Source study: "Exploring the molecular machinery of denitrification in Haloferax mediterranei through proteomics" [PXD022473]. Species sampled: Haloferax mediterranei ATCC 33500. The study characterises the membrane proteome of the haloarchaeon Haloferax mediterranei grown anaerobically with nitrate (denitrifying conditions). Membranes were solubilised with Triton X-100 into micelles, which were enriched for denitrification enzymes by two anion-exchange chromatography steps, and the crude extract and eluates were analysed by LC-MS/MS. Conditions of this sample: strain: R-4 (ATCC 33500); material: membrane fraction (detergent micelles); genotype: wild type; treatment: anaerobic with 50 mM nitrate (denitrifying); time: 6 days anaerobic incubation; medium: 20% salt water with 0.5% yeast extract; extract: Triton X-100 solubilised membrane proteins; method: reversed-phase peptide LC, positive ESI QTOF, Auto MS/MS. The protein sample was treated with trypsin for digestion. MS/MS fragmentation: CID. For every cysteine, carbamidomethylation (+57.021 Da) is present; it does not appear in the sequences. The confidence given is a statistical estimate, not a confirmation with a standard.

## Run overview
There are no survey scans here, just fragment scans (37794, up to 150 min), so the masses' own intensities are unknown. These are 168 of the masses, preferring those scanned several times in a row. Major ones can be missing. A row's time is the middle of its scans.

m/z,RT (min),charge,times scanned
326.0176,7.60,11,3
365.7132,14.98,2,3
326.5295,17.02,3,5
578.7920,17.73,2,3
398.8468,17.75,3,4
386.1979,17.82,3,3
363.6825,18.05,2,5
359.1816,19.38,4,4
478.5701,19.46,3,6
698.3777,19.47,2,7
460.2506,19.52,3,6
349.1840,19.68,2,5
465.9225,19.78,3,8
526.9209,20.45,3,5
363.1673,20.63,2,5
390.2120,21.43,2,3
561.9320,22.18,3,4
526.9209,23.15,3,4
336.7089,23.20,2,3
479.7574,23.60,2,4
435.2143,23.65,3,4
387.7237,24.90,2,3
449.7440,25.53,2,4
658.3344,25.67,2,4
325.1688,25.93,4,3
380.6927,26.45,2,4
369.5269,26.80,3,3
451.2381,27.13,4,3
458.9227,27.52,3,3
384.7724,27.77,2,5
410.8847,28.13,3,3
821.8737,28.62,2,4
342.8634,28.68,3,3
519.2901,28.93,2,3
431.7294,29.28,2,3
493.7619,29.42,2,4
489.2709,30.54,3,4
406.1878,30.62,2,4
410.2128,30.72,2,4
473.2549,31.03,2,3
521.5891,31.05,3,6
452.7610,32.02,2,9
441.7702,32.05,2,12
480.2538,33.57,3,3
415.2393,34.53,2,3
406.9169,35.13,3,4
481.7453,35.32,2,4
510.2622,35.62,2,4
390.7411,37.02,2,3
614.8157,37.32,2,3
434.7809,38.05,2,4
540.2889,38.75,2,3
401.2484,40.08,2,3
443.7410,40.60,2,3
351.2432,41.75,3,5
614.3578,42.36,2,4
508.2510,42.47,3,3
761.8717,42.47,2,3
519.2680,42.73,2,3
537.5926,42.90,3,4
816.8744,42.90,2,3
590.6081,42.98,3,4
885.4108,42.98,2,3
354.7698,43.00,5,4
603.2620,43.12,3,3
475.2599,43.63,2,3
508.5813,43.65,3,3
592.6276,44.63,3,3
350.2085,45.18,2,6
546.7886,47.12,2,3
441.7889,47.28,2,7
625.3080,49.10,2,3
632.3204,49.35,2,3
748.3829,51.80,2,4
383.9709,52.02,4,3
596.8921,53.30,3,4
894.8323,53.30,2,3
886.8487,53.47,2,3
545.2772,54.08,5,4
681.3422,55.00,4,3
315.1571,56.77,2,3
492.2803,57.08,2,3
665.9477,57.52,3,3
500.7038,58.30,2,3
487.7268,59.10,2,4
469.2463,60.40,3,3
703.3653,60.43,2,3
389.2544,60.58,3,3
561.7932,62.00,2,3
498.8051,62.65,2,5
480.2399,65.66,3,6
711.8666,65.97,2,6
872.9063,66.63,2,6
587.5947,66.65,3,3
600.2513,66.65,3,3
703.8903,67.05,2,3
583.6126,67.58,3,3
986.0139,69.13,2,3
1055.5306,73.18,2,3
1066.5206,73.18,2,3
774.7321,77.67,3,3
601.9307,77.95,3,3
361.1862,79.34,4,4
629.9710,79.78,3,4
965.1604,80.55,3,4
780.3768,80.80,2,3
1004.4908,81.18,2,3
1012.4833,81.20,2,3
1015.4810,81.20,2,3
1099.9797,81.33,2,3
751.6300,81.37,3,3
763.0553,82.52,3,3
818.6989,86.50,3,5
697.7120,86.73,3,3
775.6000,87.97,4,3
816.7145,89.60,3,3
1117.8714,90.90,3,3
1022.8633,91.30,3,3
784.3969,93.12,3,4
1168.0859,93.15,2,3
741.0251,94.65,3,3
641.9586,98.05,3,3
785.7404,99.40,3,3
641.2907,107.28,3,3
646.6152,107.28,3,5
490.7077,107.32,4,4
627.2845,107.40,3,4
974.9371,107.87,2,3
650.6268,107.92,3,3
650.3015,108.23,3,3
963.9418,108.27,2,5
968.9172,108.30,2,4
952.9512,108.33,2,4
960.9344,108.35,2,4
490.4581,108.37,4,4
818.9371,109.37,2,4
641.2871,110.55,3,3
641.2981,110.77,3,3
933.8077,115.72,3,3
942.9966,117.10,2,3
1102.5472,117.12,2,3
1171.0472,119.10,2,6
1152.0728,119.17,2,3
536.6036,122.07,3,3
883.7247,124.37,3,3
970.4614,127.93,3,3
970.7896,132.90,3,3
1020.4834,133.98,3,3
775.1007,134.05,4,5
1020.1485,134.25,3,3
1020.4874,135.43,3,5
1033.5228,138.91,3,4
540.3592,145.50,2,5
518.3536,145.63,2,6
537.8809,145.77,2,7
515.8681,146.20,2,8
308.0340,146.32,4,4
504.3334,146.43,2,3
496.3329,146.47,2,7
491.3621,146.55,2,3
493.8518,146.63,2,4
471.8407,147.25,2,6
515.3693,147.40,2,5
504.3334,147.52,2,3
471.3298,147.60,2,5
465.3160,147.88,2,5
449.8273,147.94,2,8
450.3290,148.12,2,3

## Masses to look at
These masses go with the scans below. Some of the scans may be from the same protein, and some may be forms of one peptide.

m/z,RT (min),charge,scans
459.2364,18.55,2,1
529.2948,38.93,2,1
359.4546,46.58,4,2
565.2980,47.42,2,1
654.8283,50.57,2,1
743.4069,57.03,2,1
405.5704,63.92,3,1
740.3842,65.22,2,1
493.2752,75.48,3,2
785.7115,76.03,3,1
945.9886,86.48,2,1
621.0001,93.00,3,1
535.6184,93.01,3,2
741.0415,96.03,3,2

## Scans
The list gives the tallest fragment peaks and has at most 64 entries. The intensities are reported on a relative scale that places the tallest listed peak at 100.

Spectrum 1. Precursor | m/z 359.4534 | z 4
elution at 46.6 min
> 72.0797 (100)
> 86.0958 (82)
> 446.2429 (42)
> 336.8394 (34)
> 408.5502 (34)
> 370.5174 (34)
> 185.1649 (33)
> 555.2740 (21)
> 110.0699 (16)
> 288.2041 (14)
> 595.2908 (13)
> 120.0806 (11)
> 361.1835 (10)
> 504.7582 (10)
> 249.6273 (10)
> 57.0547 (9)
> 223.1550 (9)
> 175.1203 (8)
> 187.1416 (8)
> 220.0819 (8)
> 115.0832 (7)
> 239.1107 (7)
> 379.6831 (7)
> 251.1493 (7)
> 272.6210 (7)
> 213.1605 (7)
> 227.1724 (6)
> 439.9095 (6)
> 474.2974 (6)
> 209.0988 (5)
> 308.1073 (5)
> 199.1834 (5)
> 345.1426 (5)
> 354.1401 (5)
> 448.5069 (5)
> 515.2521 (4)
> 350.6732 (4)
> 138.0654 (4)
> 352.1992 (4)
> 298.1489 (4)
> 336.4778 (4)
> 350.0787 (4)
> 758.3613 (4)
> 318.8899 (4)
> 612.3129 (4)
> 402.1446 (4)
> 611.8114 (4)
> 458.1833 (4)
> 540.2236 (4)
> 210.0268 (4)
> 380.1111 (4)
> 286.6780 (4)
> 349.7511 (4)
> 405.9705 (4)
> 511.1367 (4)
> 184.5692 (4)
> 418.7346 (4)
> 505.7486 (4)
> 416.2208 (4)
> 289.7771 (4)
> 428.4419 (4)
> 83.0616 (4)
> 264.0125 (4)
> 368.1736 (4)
Top hit: VILTHLYPHADR [very high, 99%]
Fragment ions: 72.0797: imm. V; 86.0958: imm. L/I; 336.8394: y8+++; 370.5174: y9+++; 185.1649: a2+; 555.2740: y9++; 110.0699: imm. H; 595.2908: y5+; 361.1835: y3+; 504.7582: y8++; 249.6273: y4++; 223.1550: int HL-CO; 175.1203: y1+; 379.6831: y6++; 251.1493: int HL; 213.1605: b2+; 352.1992: int LTH; 298.1489: y5++; 758.3613: y6+; 612.3129: y10++ isotope; 611.8114: y10++

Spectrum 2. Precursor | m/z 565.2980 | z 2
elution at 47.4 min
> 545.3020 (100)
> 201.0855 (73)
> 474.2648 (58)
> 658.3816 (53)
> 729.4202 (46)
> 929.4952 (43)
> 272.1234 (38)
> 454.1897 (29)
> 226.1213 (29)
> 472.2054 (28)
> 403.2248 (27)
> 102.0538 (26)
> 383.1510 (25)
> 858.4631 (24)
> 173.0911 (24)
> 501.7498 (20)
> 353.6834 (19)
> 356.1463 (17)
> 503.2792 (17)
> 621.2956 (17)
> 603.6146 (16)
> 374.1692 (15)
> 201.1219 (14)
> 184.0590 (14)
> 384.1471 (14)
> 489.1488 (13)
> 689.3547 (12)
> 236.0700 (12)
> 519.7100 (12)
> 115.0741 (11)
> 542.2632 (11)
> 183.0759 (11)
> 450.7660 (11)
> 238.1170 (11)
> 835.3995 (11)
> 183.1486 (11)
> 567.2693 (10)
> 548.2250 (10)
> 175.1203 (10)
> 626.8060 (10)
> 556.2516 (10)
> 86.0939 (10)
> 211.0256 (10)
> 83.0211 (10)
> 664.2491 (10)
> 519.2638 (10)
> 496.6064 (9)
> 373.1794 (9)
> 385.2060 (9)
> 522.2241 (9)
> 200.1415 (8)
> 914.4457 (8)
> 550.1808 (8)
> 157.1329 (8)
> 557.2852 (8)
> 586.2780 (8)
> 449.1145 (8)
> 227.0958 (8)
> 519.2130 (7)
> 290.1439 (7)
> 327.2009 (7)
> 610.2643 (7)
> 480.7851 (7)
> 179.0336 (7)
Top hit: EAAEAIAALDR [very high, 99%]
Fragment ions: 545.3020: y5+; 201.0855: b2+; 474.2648: y4+; 658.3816: y6+; 729.4202: y7+; 929.4952: y9+; 272.1234: b3+; 454.1897: b5-H2O+; 472.2054: b5+; 403.2248: y3+; 102.0538: a1+; 383.1510: b4-H2O+; 858.4631: y8+; 173.0911: a2+; 183.0759: b2-H2O+; 567.2693: b6-H2O+; 175.1203: y1+; 86.0939: imm. L/I; 385.2060: int AEAI; 290.1439: y2+; 327.2009: int AIAA

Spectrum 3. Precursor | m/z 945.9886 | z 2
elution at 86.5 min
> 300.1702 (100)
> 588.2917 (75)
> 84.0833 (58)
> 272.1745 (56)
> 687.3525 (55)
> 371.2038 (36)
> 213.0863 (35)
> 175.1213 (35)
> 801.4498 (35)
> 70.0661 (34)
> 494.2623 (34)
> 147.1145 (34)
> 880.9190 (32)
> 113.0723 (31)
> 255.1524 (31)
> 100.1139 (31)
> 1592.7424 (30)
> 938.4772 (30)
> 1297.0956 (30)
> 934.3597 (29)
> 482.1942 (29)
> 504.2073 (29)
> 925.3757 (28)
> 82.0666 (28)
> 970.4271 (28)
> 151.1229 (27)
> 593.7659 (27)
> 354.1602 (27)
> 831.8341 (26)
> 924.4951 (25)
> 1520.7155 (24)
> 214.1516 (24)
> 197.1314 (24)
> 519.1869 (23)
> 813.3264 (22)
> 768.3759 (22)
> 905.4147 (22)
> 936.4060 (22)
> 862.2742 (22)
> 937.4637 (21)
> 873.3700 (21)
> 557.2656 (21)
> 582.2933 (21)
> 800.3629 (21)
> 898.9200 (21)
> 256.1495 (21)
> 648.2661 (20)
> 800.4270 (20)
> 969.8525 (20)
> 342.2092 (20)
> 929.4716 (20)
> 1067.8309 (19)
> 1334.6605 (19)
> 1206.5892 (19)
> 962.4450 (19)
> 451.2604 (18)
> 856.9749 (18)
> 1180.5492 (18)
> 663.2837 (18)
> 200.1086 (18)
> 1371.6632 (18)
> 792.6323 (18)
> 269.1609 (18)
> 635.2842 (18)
Top hit: WLAGEEYLEIVGPEGTK [high, 90%]
Fragment ions: 300.1702: b2+; 588.2917: y6+; 272.1745: a2+; 687.3525: y7+; 371.2038: b3+; 70.0661: imm. P; 147.1145: y1+; 1520.7155: y14+; 937.4637: precursor-NH3++; 557.2656: b5+; 800.4270: y8+; 929.4716: y9+; 1334.6605: y12+; 962.4450: b8+

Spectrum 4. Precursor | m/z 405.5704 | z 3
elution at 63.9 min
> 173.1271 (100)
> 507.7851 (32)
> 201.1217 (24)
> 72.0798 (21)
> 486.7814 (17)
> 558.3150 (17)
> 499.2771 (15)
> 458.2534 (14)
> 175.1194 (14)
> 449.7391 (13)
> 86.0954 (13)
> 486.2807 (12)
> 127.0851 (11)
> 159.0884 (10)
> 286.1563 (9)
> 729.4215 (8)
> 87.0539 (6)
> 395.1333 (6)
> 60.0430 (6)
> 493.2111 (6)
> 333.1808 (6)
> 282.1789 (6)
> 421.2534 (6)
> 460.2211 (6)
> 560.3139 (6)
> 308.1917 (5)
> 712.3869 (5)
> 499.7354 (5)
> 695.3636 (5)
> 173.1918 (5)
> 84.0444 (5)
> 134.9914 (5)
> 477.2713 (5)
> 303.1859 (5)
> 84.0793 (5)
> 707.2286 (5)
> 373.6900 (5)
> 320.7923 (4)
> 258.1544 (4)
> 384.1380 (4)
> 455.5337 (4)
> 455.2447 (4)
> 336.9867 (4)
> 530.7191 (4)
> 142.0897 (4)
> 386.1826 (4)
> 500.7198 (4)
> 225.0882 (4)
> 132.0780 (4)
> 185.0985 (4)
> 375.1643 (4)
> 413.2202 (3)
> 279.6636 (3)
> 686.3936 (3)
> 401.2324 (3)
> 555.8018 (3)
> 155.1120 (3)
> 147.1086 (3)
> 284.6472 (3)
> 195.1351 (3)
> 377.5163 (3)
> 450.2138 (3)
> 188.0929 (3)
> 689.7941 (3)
Top hit: SIVWK(+43.01)HVFR [high, 90%]
Fragment ions: 173.1271: a2+; 507.7851: y7++; 201.1217: b2+; 72.0798: imm. V; 558.3150: y4+; 499.2771: y7-NH3++; 458.2534: y6++; 175.1194: y1+; 449.7391: y6-NH3++; 86.0954: imm. L/I; 486.2807: b4+; 286.1563: int VW; 729.4215: y5+; 282.1789: b3-H2O+; 421.2534: y3+; 712.3869: y5-NH3+; 279.6636: y4++

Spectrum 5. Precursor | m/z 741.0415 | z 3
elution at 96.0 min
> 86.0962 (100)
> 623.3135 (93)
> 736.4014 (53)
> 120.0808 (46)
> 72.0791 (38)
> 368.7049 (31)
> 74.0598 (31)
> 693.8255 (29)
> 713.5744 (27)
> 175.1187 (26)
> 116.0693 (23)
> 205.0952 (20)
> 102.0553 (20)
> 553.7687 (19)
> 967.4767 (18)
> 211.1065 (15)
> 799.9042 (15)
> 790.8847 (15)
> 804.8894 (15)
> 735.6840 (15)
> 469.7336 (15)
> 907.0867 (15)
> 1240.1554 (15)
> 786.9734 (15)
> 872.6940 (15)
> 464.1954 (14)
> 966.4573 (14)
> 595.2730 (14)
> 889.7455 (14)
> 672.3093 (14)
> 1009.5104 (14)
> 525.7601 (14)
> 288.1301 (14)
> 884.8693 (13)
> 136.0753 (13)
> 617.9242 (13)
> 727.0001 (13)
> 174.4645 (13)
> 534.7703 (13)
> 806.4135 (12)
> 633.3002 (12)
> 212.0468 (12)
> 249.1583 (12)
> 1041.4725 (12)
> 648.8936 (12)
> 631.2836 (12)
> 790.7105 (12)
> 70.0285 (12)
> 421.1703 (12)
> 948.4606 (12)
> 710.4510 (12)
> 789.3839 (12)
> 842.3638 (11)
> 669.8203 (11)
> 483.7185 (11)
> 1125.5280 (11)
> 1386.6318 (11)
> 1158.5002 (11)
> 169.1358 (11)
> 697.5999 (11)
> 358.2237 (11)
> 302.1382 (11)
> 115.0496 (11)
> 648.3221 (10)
Top hit: EVGPHEFGITGFDVLGYEVR [high, 90%]
Fragment ions: 86.0962: imm. L/I; 623.3135: y5+; 736.4014: y6+; 120.0808: imm. F; 72.0791: imm. V; 368.7049: y6++; 74.0598: imm. T; 693.8255: b13++; 175.1187: y1+; 102.0553: a1+; 553.7687: b11-H2O++; 211.1065: b2-H2O+; 799.9042: b15++; 790.8847: b15-H2O++; 966.4573: b9+; 136.0753: imm. Y; 631.2836: b6-H2O+; 421.1703: int TGFD; 948.4606: b9-H2O+; 1386.6318: b13+

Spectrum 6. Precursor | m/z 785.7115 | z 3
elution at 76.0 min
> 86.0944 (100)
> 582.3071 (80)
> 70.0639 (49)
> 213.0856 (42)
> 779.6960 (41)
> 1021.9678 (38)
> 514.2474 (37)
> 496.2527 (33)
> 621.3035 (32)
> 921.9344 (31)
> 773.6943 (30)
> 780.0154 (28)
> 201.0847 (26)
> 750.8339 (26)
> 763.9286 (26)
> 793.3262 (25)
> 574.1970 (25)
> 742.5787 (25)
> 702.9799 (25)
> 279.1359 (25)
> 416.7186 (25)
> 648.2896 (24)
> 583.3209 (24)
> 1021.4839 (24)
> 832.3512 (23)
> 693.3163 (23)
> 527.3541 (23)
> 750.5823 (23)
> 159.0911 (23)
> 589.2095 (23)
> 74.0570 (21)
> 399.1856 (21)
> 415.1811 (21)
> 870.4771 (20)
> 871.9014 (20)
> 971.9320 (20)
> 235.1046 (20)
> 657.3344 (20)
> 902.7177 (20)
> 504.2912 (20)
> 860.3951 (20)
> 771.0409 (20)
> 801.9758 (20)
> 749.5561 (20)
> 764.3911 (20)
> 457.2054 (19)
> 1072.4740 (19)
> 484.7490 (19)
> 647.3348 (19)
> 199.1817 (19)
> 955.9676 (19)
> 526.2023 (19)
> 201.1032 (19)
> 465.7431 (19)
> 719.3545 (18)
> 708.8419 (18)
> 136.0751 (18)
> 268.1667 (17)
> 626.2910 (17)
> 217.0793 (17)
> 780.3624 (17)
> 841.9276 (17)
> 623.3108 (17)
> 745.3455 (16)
Top hit: EALDDEGVAYEPTDWHPGILK [low, 40%]
Fragment ions: 86.0944: imm. L/I; 582.3071: y10++; 70.0639: imm. P; 779.6960: precursor-H2O+++; 201.0847: b2+; 1021.4839: y18++; 527.3541: y5+; 159.0911: imm. W; 415.1811: int ALDD; 719.3545: y12-H2O++; 136.0751: imm. Y; 268.1667: int PGI; 841.9276: y15++

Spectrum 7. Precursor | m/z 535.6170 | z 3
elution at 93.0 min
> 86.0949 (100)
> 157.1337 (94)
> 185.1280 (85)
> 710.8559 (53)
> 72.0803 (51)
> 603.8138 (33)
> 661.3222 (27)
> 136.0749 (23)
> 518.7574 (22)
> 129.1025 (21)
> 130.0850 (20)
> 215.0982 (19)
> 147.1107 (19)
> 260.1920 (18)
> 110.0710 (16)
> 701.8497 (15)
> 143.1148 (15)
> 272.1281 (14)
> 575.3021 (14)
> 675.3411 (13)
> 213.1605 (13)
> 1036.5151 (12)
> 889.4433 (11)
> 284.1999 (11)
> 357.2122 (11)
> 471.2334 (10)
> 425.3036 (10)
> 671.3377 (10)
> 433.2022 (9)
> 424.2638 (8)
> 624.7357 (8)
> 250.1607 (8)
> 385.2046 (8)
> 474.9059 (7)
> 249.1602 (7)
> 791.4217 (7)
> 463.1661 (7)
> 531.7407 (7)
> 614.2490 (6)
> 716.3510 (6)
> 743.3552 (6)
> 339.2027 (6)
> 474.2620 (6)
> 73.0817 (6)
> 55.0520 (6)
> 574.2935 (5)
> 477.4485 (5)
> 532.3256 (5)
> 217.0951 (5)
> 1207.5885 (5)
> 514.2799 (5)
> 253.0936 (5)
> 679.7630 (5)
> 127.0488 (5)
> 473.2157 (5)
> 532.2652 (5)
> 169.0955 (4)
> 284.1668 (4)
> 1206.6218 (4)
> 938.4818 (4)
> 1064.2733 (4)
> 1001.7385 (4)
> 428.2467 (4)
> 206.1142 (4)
Top hit: ALVDGLFDVHDYLK [very high, 99%]
Fragment ions: 86.0949: imm. L/I; 157.1337: a2+; 185.1280: b2+; 710.8559: y12++; 72.0803: imm. V; 603.8138: y10++; 661.3222: y11++; 136.0749: imm. Y; 518.7574: y8++; 129.1025: y1-H2O+; 130.0850: y1-NH3+; 147.1107: y1+; 260.1920: y2+; 110.0710: imm. H; 701.8497: y12-H2O++; 575.3021: y9++; 675.3411: y5+; 213.1605: int LV; 1036.5151: y8+; 889.4433: y7+; 284.1999: b3+; 385.2046: int LVDG; 253.0936: int HD; 1206.6218: y10+

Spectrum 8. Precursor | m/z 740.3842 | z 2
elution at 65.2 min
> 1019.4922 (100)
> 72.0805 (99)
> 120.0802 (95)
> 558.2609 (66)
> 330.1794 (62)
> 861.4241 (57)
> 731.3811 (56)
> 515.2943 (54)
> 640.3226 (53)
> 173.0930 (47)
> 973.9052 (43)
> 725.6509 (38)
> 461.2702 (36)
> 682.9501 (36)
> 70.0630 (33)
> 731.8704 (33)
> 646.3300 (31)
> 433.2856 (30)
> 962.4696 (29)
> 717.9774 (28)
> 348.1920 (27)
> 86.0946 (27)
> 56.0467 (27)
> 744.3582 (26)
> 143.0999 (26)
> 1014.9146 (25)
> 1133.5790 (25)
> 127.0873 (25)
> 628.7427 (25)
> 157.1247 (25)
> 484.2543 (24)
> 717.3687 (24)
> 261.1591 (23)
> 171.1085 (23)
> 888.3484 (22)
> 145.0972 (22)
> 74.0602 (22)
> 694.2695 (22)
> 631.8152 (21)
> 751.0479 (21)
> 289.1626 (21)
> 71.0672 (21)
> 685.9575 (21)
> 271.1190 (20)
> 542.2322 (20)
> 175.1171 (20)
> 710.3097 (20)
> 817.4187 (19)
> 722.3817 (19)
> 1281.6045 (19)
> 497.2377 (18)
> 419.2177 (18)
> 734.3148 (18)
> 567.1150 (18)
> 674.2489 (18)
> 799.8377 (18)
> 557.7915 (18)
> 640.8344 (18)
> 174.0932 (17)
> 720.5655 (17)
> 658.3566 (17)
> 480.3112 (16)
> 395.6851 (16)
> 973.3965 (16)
Top hit: VTFLGTGSAMPVSGR [very high, 99%]
Fragment ions: 1019.4922: y11+; 72.0805: imm. V; 120.0802: imm. F; 330.1794: b3-H2O+; 861.4241: y9+; 731.3811: precursor-H2O++; 515.2943: y5+; 640.3226: y13++; 461.2702: b4+; 70.0630: imm. P; 731.8704: precursor-NH3++; 646.3300: y6+; 962.4696: y10+; 348.1920: b3+; 86.0946: imm. L/I; 717.3687: y7+; 261.1591: int FL; 74.0602: imm. T; 631.8152: y13-NH3++; 175.1171: y1+; 557.7915: y12-H2O++; 658.3566: b7-H2O+

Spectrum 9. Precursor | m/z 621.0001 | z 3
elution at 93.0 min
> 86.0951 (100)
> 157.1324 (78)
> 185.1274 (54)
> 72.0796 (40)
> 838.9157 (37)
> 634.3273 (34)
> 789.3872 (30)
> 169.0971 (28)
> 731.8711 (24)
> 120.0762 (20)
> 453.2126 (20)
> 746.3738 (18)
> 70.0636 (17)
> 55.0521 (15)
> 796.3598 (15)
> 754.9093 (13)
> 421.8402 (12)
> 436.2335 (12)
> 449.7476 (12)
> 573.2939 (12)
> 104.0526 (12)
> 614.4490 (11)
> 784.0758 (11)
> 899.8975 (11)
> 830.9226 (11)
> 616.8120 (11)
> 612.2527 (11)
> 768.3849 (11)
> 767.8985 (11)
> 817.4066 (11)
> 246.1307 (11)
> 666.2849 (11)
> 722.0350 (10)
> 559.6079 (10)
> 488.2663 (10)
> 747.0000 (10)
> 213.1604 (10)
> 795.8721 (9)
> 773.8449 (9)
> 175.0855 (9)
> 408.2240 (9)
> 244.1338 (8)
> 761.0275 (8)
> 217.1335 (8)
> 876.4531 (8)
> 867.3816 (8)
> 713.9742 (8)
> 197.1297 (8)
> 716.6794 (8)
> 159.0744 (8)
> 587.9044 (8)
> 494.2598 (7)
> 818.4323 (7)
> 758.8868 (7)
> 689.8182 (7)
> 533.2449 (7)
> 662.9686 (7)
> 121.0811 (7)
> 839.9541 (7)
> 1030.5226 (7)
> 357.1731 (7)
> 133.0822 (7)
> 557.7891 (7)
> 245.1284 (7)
Top hit: no peptide assigned

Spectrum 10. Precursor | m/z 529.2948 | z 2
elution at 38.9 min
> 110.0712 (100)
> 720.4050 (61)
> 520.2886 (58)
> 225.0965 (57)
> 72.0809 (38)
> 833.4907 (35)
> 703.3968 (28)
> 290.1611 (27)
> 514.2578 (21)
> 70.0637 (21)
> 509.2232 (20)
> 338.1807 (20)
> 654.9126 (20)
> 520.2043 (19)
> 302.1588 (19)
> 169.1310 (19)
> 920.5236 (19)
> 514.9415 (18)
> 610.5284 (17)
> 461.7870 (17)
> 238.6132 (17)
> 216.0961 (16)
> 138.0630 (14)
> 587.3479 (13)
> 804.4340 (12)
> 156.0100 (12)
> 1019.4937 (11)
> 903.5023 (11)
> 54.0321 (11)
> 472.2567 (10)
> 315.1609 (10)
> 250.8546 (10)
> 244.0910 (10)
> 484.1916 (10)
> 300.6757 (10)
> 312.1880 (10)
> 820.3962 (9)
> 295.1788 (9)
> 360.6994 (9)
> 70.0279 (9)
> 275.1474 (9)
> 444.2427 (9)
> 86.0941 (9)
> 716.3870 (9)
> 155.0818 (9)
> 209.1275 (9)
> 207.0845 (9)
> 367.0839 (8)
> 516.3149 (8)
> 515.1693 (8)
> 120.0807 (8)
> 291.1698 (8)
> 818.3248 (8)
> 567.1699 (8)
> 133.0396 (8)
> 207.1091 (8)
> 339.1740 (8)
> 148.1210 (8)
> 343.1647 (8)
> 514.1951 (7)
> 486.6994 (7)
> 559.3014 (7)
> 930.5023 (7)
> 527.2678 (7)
Top hit: HSIPTLAYR [very high, 98%]
Fragment ions: 110.0712: imm. H; 720.4050: b7+; 520.2886: precursor-H2O++; 225.0965: b2+; 833.4907: y7+; 70.0637: imm. P; 338.1807: b3+; 920.5236: y8+; 903.5023: y8-NH3+; 360.6994: b7++; 86.0941: imm. L/I; 207.0845: b2-H2O+

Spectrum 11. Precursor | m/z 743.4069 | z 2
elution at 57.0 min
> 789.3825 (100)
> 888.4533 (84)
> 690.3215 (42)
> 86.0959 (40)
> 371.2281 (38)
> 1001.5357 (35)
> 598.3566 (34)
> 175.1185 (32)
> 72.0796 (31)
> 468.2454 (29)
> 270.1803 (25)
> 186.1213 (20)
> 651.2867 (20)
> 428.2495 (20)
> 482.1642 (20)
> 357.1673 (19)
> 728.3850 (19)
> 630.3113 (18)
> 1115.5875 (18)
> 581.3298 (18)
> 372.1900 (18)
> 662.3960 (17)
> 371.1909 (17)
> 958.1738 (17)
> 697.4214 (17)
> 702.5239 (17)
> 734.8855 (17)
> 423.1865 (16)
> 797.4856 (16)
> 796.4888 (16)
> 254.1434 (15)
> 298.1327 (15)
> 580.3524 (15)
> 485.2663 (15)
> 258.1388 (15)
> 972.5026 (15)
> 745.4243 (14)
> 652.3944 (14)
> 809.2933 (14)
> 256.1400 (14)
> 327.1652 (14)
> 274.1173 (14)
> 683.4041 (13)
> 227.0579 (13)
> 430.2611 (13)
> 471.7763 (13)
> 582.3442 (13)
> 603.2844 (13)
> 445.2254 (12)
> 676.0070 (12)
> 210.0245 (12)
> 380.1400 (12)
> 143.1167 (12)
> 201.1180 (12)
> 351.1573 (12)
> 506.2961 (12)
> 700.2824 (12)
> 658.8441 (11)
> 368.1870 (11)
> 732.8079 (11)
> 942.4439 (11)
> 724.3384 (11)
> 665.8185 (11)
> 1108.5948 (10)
Top hit: LGVTNLVVSNQDAR [very high, 99%]
Fragment ions: 789.3825: y7+; 888.4533: y8+; 690.3215: y6+; 86.0959: imm. L/I; 371.2281: b4+; 1001.5357: y9+; 598.3566: b6+; 175.1185: y1+; 72.0796: imm. V; 468.2454: b5-NH3+; 270.1803: b3+; 428.2495: int VTNL; 1115.5875: y10+; 581.3298: b6-NH3+; 372.1900: int GVTN; 697.4214: b7+; 734.8855: precursor-NH3++; 796.4888: b8+; 580.3524: b6-H2O+; 485.2663: b5+; 603.2844: y5+; 143.1167: a2+; 1108.5948: b11-NH3+

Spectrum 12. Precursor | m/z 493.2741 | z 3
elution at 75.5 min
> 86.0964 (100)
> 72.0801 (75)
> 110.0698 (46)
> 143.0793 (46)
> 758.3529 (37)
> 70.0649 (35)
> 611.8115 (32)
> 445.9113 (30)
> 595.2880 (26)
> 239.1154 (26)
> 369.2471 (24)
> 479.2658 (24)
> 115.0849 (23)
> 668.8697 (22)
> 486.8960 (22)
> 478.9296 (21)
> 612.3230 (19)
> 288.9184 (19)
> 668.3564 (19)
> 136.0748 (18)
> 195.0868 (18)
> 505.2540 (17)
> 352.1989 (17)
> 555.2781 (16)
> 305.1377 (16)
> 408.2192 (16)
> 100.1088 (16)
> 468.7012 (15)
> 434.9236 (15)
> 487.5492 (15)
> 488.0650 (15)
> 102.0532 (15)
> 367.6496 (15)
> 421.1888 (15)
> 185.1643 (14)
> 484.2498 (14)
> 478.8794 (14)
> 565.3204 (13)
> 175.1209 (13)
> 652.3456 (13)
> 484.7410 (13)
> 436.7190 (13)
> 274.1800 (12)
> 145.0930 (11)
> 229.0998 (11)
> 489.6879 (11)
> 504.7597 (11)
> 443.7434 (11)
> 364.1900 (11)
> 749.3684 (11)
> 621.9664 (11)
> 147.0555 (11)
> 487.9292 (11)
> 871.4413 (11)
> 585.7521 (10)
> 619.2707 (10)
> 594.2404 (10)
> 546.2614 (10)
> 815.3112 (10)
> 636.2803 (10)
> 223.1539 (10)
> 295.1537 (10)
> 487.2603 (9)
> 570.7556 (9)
Against scan 1, this peptide measures about 43.02 Da heavier. Recurring here: that scan's y1+, y5+, y6+, y8++, y9++ and y10++.
Top hit: (+43.01)-VILTHLYPHADR [high, 90%]
Fragment ions: 86.0964: imm. L/I; 72.0801: imm. V; 110.0698: imm. H; 143.0793: b1+; 758.3529: y6+; 70.0649: imm. P; 611.8115: y10++; 595.2880: y5+; 369.2471: b3+; 115.0849: a1+; 668.3564: y11++; 136.0748: imm. Y; 555.2781: y9++; 175.1209: y1+; 652.3456: b11++; 504.7597: y8++; 871.4413: y7+; 546.2614: y9-H2O++; 487.2603: precursor-H2O+++

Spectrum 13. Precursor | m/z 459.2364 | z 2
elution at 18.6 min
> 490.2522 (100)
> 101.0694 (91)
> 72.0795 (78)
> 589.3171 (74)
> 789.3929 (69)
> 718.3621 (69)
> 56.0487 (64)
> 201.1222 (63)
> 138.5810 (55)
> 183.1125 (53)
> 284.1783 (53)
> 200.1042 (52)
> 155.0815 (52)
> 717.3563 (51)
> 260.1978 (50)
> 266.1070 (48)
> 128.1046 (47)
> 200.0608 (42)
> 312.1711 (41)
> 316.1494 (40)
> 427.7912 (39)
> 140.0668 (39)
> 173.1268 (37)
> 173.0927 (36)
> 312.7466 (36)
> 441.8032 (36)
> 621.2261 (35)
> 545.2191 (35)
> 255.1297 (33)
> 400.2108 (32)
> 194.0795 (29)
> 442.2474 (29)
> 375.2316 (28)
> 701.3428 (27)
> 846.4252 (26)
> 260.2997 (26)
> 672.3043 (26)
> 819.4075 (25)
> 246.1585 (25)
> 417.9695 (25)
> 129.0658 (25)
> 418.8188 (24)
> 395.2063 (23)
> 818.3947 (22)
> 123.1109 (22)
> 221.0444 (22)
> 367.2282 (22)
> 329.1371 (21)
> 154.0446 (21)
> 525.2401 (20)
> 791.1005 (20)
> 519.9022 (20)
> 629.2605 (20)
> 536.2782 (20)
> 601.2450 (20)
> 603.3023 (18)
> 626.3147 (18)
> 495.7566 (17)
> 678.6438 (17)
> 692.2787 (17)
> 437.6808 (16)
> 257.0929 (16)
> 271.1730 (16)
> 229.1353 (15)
Top hit: VTDNLEAR [high, 95%]
Fragment ions: 72.0795: imm. V; 201.1222: b2+; 183.1125: b2-H2O+; 717.3563: y6+; 316.1494: b3+; 173.1268: a2+; 246.1585: y2+; 818.3947: y7+

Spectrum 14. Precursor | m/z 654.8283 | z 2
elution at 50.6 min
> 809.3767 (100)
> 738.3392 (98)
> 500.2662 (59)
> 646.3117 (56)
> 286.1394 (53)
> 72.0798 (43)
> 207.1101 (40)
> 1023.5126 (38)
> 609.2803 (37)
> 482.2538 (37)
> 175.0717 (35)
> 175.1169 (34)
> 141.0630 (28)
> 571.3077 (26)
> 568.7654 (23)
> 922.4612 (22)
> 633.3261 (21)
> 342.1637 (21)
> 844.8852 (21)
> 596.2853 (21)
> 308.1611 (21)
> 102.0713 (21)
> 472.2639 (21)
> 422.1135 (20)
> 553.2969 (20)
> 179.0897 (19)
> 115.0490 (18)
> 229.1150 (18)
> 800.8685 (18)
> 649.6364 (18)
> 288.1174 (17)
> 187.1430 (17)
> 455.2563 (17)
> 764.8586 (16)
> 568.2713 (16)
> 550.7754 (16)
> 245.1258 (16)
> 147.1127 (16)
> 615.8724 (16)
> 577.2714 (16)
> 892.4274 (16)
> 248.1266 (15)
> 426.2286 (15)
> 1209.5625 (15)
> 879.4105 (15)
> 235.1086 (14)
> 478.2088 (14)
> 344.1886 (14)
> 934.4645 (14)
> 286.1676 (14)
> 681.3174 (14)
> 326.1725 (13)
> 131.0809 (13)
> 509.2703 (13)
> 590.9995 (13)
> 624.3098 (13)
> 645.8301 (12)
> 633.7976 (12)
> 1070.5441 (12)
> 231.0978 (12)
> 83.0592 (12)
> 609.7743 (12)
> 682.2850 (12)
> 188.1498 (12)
Top hit: VGETLAGYDIDR [very high, 99%]
Fragment ions: 809.3767: y7+; 738.3392: y6+; 500.2662: b5+; 646.3117: precursor-NH3++; 286.1394: b3+; 72.0798: imm. V; 1023.5126: y9+; 482.2538: b5-H2O+; 175.1169: y1+; 571.3077: b6+; 922.4612: y8+; 596.2853: y11-H2O++; 553.2969: b6-H2O+; 288.1174: int GET; 568.2713: y10-NH3++; 1209.5625: y11+; 681.3174: y5+; 231.0978: int ET

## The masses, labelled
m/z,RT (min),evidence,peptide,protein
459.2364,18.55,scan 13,VTDNLEAR,elaC
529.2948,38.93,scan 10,HSIPTLAYR,elaC
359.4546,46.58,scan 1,VILTHLYPHADR,elaC
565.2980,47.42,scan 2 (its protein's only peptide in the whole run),EAAEAIAALDR,Sjogrens syndrome scleroderma autoantigen 1 (M0J4T6) (rests on one peptide)
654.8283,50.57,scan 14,VGETLAGYDIDR,elaC
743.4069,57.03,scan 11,LGVTNLVVSNQDAR,sun
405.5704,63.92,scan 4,SIVWK(+43.01)HVFR,dppB
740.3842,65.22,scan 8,VTFLGTGSAMPVSGR,elaC
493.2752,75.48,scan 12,(+43.01)-VILTHLYPHADR,elaC
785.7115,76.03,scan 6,EALDDEGVAYEPTDWHPGILK (only a guess),"sun, if the peptide is right"
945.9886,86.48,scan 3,WLAGEEYLEIVGPEGTK,elaC
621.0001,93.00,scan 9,no label,-
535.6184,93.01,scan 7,ALVDGLFDVHDYLK,elaC
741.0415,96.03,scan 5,EVGPHEFGITGFDVLGYEVR,elaC

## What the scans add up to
- Scans 1, 3, 5, 7, 8, 10, 12, 13 and 14: 8 peptides of MBL fold metallo-hydrolase (elaC, I3R891). These scans cover residues 3-17, 77-107, 116-144 and 197-228 of its 248 residues.